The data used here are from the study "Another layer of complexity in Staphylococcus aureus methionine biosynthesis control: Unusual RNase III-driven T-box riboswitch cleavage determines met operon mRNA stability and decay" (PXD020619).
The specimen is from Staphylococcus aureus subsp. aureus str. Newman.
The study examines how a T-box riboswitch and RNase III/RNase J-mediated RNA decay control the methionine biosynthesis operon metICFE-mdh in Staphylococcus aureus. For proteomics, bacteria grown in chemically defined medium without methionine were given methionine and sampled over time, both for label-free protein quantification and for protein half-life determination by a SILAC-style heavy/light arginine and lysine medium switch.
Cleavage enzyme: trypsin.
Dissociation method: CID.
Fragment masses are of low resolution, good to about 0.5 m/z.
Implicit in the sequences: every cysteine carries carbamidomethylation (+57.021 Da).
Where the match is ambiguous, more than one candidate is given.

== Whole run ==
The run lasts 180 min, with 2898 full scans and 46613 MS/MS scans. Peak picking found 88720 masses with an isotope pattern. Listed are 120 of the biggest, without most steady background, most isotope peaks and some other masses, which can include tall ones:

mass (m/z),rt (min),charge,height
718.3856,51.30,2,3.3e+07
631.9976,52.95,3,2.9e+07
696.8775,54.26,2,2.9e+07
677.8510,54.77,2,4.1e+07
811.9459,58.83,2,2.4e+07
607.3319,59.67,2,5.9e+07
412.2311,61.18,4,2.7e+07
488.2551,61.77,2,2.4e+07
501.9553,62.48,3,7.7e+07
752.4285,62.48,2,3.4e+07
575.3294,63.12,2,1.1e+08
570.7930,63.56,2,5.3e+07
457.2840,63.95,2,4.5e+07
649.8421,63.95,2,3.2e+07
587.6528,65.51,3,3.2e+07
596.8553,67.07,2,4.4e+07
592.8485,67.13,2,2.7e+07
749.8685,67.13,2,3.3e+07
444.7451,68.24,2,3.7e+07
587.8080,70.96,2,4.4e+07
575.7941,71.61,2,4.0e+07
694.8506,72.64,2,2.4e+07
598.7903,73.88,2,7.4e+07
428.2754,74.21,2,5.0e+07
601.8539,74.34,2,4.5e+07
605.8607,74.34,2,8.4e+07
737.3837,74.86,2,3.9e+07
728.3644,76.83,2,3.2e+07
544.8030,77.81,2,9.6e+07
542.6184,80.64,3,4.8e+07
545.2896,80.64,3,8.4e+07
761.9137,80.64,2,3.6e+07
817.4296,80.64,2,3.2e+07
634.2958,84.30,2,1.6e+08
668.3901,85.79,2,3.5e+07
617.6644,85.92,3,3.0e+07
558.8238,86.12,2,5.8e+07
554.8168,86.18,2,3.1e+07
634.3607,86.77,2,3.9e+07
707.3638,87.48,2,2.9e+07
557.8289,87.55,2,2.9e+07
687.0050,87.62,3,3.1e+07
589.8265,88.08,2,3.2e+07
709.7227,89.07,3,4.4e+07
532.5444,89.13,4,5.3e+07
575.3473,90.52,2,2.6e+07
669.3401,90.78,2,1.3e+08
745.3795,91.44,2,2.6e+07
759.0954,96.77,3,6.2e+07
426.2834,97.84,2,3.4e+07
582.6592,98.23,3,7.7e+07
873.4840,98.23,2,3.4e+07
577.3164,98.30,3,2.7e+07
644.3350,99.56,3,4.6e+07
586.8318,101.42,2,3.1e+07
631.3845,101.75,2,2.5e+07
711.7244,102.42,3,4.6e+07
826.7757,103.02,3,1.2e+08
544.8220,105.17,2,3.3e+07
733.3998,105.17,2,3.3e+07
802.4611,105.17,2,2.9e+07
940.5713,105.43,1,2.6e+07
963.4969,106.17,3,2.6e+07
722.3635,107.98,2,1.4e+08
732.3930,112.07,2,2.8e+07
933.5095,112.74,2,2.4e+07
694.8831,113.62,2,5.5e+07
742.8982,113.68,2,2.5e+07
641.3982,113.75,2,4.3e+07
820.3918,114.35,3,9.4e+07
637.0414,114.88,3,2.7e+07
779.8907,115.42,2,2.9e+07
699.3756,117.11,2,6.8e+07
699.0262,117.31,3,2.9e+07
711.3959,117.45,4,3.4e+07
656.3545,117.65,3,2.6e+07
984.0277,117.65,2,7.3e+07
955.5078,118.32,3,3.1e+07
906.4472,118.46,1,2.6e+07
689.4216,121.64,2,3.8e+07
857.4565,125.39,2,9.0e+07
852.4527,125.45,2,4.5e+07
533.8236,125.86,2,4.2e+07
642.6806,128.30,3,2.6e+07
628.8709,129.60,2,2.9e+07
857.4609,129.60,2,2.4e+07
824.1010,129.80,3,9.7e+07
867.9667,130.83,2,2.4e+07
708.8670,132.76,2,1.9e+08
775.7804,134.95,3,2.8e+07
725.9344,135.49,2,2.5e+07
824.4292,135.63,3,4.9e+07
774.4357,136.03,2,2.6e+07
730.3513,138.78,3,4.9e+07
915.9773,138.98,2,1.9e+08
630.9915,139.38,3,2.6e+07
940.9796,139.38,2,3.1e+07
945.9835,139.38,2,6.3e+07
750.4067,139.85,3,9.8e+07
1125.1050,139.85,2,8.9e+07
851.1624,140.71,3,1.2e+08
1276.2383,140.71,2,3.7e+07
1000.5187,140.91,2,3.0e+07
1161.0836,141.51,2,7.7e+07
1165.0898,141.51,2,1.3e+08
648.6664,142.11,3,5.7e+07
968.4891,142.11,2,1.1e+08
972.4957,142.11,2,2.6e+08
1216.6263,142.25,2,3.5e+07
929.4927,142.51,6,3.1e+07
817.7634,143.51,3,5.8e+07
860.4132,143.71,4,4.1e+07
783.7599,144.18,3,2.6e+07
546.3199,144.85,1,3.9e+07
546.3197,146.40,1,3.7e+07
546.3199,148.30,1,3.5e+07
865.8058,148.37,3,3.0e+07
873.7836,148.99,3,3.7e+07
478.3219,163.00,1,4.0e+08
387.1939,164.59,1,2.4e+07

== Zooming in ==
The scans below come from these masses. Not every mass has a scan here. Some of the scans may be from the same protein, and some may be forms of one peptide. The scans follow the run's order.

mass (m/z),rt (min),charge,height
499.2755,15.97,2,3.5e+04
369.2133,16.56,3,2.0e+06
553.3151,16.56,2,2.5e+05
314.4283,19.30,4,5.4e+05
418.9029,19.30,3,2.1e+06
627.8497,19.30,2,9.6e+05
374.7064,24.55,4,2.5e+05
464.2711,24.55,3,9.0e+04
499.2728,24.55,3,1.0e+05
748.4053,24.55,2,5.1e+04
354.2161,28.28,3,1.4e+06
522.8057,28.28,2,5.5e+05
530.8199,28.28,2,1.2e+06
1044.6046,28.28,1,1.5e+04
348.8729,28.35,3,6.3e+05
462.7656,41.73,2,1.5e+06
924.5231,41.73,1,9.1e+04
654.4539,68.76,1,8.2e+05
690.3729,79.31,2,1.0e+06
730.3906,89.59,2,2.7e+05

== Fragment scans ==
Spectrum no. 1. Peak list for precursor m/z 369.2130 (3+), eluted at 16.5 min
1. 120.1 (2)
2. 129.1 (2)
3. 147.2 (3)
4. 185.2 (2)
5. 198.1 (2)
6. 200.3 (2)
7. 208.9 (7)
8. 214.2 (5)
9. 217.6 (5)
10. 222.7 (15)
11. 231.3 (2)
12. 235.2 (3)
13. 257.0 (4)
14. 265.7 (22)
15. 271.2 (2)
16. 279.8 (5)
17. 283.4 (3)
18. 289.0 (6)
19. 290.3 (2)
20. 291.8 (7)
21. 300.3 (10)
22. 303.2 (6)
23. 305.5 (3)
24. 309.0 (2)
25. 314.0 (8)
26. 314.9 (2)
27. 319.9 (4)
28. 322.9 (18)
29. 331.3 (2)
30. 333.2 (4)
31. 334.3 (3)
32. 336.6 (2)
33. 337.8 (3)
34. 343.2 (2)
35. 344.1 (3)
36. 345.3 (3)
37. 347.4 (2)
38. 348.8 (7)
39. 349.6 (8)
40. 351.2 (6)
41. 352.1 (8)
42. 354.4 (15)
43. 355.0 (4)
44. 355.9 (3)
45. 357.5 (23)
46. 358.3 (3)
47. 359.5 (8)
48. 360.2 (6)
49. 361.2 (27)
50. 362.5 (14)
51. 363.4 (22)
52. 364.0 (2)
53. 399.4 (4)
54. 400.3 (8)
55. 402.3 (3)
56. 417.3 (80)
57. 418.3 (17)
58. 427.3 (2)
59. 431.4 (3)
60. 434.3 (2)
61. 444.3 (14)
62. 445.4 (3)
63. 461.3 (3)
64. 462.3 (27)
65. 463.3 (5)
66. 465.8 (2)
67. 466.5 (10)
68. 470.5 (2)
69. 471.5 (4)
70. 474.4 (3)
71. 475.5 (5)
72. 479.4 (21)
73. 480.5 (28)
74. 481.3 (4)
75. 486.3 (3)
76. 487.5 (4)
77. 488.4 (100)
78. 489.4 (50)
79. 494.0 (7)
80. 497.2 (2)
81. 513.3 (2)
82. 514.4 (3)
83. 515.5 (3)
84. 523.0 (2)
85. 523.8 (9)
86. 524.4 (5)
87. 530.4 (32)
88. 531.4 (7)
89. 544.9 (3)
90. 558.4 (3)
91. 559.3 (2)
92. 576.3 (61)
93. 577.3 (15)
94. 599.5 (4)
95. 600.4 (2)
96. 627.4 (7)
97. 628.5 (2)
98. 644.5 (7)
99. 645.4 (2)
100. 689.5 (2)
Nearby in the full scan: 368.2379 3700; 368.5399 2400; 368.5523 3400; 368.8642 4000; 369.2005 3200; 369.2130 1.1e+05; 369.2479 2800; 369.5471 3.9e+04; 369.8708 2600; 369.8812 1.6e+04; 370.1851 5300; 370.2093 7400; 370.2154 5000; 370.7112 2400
Interpreted peaks: 147.2 [y1]; 303.2 [y2]; 417.3 [y3]; 530.4 [y4]; 265.7 [y4++]; 322.9 [y5++]; 214.2 [b2]; 361.2 [b3]; 462.3 [b4]; 576.3 [b5]; 689.5 [b6]; 480.5 [b8++]; 444.3 [b4-H2O]; 222.7 [b4-H2O++]; 333.2 [a3]; 363.4 [prec-H2O+++]; 418.3 [y3 M+1]; 445.4 [b4-H2O M+1]; 463.3 [b4 M+1]; 531.4 [y4 M+1]; 577.3 [b5 M+1]
Assignment: RGFTNINRK
Confidence: almost certain, 99%
Alternative assignments: none close
From: Large ribosomal subunit protein uL15 (rplO, A6QJ73)

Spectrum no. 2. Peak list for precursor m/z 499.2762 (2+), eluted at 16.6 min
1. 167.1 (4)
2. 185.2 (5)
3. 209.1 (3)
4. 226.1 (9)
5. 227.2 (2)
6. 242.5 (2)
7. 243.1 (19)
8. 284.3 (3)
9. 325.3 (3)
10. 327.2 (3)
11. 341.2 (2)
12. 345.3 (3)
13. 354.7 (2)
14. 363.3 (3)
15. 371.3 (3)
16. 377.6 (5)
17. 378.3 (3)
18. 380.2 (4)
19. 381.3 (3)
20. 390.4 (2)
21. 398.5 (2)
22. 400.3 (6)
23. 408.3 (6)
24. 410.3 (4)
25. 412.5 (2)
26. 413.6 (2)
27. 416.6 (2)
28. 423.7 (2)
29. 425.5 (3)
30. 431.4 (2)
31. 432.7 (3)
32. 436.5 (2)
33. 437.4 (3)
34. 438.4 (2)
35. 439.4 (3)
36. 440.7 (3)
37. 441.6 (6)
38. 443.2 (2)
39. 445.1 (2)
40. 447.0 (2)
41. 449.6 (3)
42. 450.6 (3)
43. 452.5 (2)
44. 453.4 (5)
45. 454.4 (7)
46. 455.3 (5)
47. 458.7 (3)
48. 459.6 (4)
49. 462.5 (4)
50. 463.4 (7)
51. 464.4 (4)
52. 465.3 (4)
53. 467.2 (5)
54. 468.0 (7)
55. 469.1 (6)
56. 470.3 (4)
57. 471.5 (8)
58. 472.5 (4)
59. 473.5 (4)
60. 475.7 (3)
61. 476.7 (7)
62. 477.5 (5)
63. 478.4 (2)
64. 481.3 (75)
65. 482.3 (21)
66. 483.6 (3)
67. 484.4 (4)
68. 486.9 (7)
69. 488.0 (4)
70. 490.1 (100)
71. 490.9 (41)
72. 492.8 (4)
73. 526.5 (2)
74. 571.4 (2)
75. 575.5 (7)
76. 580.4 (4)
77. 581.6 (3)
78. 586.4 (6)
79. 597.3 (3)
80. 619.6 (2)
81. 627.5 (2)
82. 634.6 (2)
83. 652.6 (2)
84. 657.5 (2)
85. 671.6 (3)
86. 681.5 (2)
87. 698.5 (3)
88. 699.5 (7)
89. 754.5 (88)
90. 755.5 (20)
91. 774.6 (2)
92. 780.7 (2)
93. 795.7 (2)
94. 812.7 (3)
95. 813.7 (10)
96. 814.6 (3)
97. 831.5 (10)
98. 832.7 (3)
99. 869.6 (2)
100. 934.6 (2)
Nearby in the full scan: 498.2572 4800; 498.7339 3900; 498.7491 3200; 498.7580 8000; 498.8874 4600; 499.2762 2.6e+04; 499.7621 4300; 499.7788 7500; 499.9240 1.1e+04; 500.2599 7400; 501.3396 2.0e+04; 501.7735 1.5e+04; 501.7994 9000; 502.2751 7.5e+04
Interpreted peaks: 185.2 [y1]; 627.5 [y5]; 774.6 [y6]; 831.5 [y7]; 371.3 [b3]; 586.4 [b5]; 699.5 [b6]; 813.7 [b7]; 681.5 [b6-H2O]; 490.1 [prec-H2O++]; 832.7 [y7 M+1]
Assignment: R(+10)GFTNINR(+10)
Confidence: more likely than not, 70%
Alternative assignments: none close
From: Large ribosomal subunit protein uL15 (rplO, A6QJ73), if the peptide is right

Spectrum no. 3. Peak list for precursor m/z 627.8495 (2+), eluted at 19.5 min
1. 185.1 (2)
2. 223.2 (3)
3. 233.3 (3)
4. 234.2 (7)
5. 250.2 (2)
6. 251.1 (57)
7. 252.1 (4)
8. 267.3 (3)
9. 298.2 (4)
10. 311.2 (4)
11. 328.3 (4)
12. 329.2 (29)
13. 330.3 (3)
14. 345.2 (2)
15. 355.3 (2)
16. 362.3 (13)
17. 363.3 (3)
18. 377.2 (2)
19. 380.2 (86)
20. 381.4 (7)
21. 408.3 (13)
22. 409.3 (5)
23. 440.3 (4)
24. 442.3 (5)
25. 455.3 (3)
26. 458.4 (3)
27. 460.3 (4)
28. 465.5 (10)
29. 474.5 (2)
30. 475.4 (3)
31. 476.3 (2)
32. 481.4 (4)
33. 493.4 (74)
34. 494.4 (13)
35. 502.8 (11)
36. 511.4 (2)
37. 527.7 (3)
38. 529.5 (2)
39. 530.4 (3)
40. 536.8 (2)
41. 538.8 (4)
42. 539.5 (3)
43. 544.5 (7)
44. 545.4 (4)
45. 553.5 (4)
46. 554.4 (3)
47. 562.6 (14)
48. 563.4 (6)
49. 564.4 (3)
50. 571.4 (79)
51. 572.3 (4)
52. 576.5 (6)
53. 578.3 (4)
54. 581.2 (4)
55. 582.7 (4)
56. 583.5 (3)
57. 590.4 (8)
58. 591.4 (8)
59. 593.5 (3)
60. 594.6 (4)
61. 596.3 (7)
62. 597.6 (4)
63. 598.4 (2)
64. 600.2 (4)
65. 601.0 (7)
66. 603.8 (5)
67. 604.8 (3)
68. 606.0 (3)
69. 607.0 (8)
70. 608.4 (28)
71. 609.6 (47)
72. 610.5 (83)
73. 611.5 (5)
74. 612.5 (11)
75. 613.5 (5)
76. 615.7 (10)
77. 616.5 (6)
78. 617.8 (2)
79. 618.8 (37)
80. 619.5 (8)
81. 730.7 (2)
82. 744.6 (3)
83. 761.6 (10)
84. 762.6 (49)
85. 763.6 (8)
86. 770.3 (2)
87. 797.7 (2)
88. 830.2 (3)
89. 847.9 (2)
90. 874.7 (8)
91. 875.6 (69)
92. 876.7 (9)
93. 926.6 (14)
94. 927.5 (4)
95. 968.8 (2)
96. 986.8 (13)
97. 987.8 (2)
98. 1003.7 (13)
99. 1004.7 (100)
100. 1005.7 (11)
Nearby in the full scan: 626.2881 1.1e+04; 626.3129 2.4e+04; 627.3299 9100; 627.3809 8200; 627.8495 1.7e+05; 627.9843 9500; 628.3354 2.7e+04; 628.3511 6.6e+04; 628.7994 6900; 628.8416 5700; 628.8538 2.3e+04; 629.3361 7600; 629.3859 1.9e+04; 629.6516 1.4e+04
Interpreted peaks: 329.2 [y3]; 458.4 [y4]; 762.6 [y7]; 875.6 [y8]; 1004.7 [y9]; 502.8 [y9++]; 571.4 [y10++]; 251.1 [b2]; 380.2 [b3]; 493.4 [b4]; 797.7 [b7]; 926.6 [b8]; 311.2 [y3-H2O]; 440.3 [y4-H2O]; 511.4 [y5-H2O]; 608.4 [y6-H2O]; 744.6 [y7-H2O]; 562.6 [y10-H2O++]; 362.3 [b3-H2O]; 475.4 [b4-H2O]; 612.5 [b5-NH3]; 223.2 [a2]; 618.8 [prec-H2O++]; 363.3 [b3-H2O M+1]; 381.4 [b3 M+1]; 494.4 [b4 M+1]; 613.5 [b5-NH3 M+1]; 763.6 [y7 M+1]; 876.7 [y8 M+1]; 927.5 [b8 M+1]; 1005.7 [y9 M+1]
Assignment: LHELK(+8)PAEGSR(+10)
Confidence: almost certain, 99%
Alternative assignments: none close
From: Large ribosomal subunit protein uL15 (rplO, A6QJ73)

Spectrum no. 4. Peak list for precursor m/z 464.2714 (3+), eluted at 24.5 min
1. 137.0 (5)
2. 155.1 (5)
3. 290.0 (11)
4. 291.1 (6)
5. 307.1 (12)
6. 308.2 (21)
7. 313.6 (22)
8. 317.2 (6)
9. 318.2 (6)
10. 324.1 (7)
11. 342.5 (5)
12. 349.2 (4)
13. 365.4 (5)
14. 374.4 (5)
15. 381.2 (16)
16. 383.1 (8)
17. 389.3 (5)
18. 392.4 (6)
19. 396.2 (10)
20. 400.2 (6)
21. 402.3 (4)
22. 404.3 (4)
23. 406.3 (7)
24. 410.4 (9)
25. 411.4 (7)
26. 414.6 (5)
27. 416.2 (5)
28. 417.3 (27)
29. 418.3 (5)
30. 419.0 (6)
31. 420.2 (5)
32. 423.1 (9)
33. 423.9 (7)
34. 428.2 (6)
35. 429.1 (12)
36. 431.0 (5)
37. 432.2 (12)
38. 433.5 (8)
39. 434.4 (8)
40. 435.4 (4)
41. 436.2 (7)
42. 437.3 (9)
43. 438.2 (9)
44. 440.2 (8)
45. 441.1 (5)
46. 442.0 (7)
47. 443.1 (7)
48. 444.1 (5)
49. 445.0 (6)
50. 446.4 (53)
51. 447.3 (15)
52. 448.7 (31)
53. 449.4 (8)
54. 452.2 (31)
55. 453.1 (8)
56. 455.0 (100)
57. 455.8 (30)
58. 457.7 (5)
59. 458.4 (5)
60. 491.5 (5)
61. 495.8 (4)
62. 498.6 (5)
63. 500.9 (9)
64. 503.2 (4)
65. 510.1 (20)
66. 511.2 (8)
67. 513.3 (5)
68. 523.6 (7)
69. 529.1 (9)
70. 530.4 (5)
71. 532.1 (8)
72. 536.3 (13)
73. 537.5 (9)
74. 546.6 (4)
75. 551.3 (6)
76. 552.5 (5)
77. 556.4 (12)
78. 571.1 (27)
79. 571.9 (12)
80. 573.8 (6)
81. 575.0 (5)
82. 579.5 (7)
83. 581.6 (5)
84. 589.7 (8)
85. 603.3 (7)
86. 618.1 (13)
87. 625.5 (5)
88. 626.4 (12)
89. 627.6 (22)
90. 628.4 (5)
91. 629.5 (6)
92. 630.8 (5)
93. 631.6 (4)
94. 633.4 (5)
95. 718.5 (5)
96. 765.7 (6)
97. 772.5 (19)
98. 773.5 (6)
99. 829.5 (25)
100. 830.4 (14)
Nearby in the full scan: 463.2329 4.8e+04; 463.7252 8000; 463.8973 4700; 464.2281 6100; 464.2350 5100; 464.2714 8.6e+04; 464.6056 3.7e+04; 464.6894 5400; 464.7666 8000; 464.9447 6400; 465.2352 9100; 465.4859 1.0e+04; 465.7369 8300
Interpreted peaks: 529.1 [y5]; 626.4 [y6]; 313.6 [y6++]; 629.5 [b5]; 383.1 [b6++]; 432.2 [b7++]; 532.1 [b9++]
Assignment: K(+8)LHELK(+8)PAEGSR(+10)
Confidence: almost certain, 99%
Alternative assignments: none close
From: Large ribosomal subunit protein uL15 (rplO, A6QJ73)

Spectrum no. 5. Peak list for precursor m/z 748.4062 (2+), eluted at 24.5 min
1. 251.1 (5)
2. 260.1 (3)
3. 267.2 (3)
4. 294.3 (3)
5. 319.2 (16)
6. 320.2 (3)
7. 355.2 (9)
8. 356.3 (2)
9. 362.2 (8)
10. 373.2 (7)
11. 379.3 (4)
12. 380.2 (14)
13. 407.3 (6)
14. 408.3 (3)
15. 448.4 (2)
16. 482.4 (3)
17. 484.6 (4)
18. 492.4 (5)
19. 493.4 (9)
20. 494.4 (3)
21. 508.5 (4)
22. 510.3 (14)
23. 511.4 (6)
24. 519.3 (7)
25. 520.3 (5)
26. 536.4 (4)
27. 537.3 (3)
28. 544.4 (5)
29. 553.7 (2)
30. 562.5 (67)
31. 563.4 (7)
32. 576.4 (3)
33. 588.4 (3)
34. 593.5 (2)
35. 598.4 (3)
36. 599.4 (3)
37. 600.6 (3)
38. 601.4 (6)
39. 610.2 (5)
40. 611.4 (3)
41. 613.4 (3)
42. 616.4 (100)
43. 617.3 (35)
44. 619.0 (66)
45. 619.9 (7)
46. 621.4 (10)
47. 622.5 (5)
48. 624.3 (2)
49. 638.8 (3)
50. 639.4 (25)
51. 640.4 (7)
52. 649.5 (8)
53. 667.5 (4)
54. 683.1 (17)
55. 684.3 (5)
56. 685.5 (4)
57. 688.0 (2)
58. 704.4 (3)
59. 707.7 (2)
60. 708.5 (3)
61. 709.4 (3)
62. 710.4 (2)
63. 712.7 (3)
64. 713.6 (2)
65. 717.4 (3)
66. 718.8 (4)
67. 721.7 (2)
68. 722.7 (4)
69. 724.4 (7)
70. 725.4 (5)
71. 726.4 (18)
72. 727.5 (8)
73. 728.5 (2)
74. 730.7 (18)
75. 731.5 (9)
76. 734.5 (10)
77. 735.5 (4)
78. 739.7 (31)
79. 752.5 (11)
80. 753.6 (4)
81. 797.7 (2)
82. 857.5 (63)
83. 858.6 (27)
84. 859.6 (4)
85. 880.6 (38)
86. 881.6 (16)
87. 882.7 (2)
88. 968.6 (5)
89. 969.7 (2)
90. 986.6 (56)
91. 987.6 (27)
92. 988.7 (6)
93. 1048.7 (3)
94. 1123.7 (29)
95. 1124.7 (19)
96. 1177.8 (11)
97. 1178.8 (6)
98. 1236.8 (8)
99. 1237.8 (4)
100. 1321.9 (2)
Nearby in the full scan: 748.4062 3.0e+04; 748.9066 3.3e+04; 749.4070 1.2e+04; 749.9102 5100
Interpreted peaks: 319.2 [y3]; 448.4 [y4]; 519.3 [y5]; 616.4 [y6]; 857.5 [y8]; 986.6 [y9]; 1123.7 [y10]; 562.5 [y10++]; 619.0 [y11++]; 683.1 [y12++]; 510.3 [b4]; 639.4 [b5]; 752.5 [b6]; 880.6 [b7]; 1048.7 [b9]; 1177.8 [b10]; 1321.9 [b12]; 598.4 [y6-H2O]; 599.4 [y6-NH3]; 726.4 [y7-H2O]; 968.6 [y9-H2O]; 355.2 [b3-H2O]; 492.4 [b4-H2O]; 493.4 [b4-NH3]; 621.4 [b5-H2O]; 734.5 [b6-H2O]; 482.4 [a4]; 739.7 [prec-H2O++]; 494.4 [b4-NH3 M+1]; 511.4 [b4 M+1]; 617.3 [y6 M+1]; 640.4 [b5 M+1]; 727.5 [y7-H2O M+1]; 753.6 [b6 M+1]; 858.6 [y8 M+1]; 881.6 [b7 M+1]; 987.6 [y9 M+1]; 1124.7 [y10 M+1]; 1178.8 [b10 M+1]
Assignment: MKLHELKPAEGSR
Confidence: almost certain, 99%
Alternative assignments: none close
From: Large ribosomal subunit protein uL15 (rplO, A6QJ73)

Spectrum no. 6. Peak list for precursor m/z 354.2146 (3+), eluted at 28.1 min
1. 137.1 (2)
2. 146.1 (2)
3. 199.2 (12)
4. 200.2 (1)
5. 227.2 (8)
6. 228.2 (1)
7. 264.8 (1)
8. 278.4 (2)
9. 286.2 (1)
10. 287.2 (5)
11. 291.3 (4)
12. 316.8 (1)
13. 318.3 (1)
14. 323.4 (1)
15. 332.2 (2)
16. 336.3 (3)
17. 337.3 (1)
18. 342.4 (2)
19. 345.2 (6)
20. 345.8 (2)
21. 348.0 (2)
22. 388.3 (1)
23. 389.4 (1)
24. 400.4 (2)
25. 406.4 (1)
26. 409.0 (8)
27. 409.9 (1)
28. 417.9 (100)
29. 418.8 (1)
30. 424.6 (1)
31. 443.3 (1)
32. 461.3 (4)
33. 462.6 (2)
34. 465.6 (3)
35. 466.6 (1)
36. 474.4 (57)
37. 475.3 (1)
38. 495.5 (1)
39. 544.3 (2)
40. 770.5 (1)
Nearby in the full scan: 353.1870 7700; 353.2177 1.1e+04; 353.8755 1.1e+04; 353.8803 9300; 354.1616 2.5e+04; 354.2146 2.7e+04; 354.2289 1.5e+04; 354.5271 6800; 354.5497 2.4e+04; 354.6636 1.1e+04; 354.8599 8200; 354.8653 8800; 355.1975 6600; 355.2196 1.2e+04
Interpreted peaks: 291.3 [y2]; 332.2 [y6++]; 417.9 [y8++]; 474.4 [y9++]; 227.2 [b2]; 199.2 [a2]
Assignment: ILGNGSLDK(+8)K(+8)
Confidence: almost certain, 99%
Alternative assignments: none close
From: Large ribosomal subunit protein uL15 (rplO, A6QJ73)

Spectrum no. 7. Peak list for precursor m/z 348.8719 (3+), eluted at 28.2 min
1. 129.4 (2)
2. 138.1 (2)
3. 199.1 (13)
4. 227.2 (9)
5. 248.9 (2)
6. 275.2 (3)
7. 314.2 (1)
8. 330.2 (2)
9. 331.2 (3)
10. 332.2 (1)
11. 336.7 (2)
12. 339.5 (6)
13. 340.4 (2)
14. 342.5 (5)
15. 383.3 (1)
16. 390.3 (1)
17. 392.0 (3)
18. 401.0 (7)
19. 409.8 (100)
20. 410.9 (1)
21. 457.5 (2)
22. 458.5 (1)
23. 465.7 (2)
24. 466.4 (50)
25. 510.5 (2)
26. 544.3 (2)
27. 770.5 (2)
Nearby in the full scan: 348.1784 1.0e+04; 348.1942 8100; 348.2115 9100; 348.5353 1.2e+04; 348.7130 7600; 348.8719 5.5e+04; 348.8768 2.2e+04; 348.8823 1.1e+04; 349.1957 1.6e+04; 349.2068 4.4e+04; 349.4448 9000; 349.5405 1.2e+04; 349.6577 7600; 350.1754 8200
Compared with scan 6, the neutral mass is about 16.03 Da lighter. Shared peaks include scan 6's b2. Shifted by that mass, divided by the ion's charge: that scan's y2 to 275.2, y8++ to 409.8, y9++ to 466.4.
Interpreted peaks: 275.2 [y2]; 409.8 [y8++]; 466.4 [y9++]; 227.2 [b2]; 770.5 [b8]; 401.0 [y8-H2O++]; 199.1 [a2]
Assignment: ILGNGSLDKK
Confidence: highly likely, 90%
Alternative assignments: none close
From: Large ribosomal subunit protein uL15 (rplO, A6QJ73)

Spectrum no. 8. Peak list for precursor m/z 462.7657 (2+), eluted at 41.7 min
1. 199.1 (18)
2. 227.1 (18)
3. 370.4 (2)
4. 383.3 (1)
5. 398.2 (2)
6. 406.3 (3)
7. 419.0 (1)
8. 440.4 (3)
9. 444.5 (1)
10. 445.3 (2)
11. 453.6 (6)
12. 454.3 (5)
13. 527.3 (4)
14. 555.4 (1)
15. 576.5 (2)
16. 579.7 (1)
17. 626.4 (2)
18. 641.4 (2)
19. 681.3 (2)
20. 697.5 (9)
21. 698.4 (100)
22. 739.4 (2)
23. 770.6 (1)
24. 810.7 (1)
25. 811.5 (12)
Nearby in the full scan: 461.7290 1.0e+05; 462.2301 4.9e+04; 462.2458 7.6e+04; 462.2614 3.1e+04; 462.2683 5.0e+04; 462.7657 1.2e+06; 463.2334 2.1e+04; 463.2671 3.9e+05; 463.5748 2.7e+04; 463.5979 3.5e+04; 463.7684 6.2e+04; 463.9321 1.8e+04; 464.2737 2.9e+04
Interpreted peaks: 383.3 [y3]; 527.3 [y5]; 641.4 [y6]; 698.4 [y7]; 811.5 [y8]; 406.3 [y8++]; 227.1 [b2]; 199.1 [a2]
Assignment: ILGNGSLDK(+8)
Confidence: almost certain, 99%
Alternative assignments: none close
From: Large ribosomal subunit protein uL15 (rplO, A6QJ73)

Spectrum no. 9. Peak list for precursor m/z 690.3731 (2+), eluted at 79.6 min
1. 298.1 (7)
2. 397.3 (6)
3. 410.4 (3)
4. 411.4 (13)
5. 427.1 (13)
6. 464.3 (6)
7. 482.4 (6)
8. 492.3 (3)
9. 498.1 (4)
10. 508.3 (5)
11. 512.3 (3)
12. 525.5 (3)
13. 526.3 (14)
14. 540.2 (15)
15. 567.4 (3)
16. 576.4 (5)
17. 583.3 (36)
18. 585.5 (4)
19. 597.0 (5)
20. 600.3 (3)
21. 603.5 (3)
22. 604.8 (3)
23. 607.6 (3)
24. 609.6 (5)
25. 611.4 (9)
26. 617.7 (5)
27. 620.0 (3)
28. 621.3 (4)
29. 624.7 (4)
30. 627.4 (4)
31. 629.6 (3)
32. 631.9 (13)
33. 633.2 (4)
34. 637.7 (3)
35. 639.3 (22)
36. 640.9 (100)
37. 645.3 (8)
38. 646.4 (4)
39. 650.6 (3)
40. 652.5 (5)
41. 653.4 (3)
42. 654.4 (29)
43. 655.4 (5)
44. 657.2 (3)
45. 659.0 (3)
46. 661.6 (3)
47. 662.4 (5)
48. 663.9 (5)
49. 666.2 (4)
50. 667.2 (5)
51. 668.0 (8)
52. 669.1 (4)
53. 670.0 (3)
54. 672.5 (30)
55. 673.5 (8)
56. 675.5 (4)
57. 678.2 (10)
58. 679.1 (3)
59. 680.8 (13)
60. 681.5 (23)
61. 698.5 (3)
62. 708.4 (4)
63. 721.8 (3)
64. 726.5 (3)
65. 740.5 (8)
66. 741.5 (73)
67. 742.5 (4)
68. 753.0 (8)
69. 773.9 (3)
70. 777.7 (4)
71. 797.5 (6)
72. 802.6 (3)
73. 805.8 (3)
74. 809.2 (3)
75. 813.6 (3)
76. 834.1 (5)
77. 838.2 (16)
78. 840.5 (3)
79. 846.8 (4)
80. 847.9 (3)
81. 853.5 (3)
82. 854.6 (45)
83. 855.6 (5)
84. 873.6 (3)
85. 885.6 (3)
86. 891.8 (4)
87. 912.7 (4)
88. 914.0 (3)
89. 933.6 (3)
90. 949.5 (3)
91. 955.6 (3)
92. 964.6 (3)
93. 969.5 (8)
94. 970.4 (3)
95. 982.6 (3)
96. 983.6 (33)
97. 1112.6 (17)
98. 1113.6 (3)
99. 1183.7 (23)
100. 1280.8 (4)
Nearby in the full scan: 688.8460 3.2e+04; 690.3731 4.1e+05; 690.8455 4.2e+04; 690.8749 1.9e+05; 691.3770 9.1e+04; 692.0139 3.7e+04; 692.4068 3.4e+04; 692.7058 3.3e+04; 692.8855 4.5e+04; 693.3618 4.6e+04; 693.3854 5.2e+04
Interpreted peaks: 411.4 [y3]; 583.3 [y5]; 654.4 [y6]; 741.5 [y7]; 854.6 [y8]; 983.6 [y9]; 1112.6 [y10]; 1183.7 [y11]; 640.9 [y12++]; 397.3 [b4]; 639.3 [b6]; 726.5 [b7]; 797.5 [b8]; 969.5 [b10]; 631.9 [y12-H2O++]; 621.3 [b6-H2O]; 708.4 [b7-H2O]; 611.4 [a6]; 526.3 [b5 or y4]; 681.5 [prec-H2O++]; 655.4 [y6 M+1]; 742.5 [y7 M+1]; 855.6 [y8 M+1]; 970.4 [b10 M+1]; 1113.6 [y10 M+1]
Assignment: VPAEEISAGDIIR(+10)
Confidence: almost certain, 99%
Alternative assignments: none close
From: Uncharacterized protein (NWMN_1528, A0A0H3K8V5)

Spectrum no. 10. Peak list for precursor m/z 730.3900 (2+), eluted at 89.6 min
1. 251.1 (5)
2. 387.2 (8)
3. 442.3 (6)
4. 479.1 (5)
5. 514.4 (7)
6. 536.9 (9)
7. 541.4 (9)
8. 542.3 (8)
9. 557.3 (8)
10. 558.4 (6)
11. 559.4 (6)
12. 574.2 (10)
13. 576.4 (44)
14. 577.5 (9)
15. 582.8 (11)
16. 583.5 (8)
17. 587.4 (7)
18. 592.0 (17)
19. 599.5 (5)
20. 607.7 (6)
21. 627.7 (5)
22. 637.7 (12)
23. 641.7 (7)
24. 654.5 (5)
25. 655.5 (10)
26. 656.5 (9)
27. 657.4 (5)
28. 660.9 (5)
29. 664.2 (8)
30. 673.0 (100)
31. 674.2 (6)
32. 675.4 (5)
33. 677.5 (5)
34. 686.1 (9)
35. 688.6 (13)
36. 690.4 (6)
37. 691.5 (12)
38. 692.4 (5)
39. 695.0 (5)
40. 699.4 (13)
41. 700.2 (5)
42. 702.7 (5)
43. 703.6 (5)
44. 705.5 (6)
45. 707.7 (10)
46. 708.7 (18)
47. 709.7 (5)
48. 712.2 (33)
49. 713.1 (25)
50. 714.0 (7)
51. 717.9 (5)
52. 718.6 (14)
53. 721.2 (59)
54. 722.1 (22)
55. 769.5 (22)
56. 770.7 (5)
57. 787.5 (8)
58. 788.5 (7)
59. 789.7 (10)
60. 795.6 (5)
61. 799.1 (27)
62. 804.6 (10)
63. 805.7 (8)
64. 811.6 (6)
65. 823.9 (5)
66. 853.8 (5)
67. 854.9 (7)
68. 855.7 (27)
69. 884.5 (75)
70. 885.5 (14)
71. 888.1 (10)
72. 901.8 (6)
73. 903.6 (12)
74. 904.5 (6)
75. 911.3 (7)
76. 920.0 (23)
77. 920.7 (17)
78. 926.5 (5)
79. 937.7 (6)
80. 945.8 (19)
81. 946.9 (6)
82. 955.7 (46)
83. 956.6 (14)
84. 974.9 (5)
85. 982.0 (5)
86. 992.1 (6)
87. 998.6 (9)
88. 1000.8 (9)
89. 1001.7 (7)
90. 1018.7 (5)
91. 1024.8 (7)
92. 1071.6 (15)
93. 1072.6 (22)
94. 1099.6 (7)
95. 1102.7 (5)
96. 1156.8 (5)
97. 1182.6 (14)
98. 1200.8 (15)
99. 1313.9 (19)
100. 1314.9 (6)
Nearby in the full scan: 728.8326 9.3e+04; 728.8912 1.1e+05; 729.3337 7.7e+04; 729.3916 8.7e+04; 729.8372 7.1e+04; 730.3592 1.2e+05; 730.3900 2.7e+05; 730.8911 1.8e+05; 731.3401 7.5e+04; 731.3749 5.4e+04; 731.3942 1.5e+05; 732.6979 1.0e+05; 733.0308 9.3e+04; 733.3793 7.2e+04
Interpreted peaks: 576.4 [y5]; 691.5 [y6]; 804.6 [y7]; 903.6 [y8]; 1018.7 [y9]; 637.7 [y11++]; 673.0 [y12++]; 442.3 [b4]; 557.3 [b5]; 769.5 [b7]; 884.5 [b8]; 998.6 [b9]; 1099.6 [b10]; 1200.8 [b11]; 1313.9 [b12]; 559.4 [y5-NH3]; 1156.8 [y10-H2O]; 1182.6 [b11-H2O]; 1071.6 [a10]; 721.2 [prec-H2O++]; 577.5 [y5 M+1]; 692.4 [y6 M+1]; 904.5 [y8 M+1]; 1314.9 [b12 M+1]
Assignment: DAVRDVLDNTTLK
Confidence: almost certain, 99%
Alternative assignments: none close
From: Uncharacterized protein (NWMN_1528, A0A0H3K8V5)

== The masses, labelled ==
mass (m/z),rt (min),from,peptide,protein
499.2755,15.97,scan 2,R(+10)GFTNINR(+10) (uncertain),"rplO, if the peptide is right"
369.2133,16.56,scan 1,RGFTNINRK,rplO
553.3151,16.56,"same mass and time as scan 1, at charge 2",RGFTNINRK,rplO
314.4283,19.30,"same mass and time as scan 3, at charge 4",LHELK(+8)PAEGSR(+10),rplO
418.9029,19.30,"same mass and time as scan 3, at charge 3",LHELK(+8)PAEGSR(+10),rplO
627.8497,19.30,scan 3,LHELK(+8)PAEGSR(+10),rplO
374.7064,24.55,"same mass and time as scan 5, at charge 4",MKLHELKPAEGSR,rplO
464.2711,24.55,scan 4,K(+8)LHELK(+8)PAEGSR(+10),rplO
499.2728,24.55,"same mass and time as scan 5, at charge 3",MKLHELKPAEGSR,rplO
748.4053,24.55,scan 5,MKLHELKPAEGSR,rplO
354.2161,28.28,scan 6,ILGNGSLDK(+8)K(+8),rplO
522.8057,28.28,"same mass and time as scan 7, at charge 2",ILGNGSLDKK,rplO
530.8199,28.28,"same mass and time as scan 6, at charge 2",ILGNGSLDK(+8)K(+8),rplO
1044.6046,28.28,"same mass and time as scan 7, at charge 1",ILGNGSLDKK,rplO
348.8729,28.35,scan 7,ILGNGSLDKK,rplO
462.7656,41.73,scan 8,ILGNGSLDK(+8),rplO
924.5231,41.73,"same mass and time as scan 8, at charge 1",ILGNGSLDK(+8),rplO
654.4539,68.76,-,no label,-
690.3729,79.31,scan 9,VPAEEISAGDIIR(+10),Uncharacterized protein (A0A0H3K8V5)
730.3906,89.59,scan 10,DAVRDVLDNTTLK,Uncharacterized protein (A0A0H3K8V5)

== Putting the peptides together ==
- Scans 1, 3, 4, 5, 6, 7 and 8: 6 peptides of Large ribosomal subunit protein uL15 (rplO, A6QJ73). These scans cover residues 1-13, 64-72 and 111-120 of its 146 residues. Scan 2 may belong here too.
- Scans 9 and 10: 2 peptides of Uncharacterized protein (NWMN_1528, A0A0H3K8V5). These scans cover residues 69-81 and 109-121 of its 140 residues.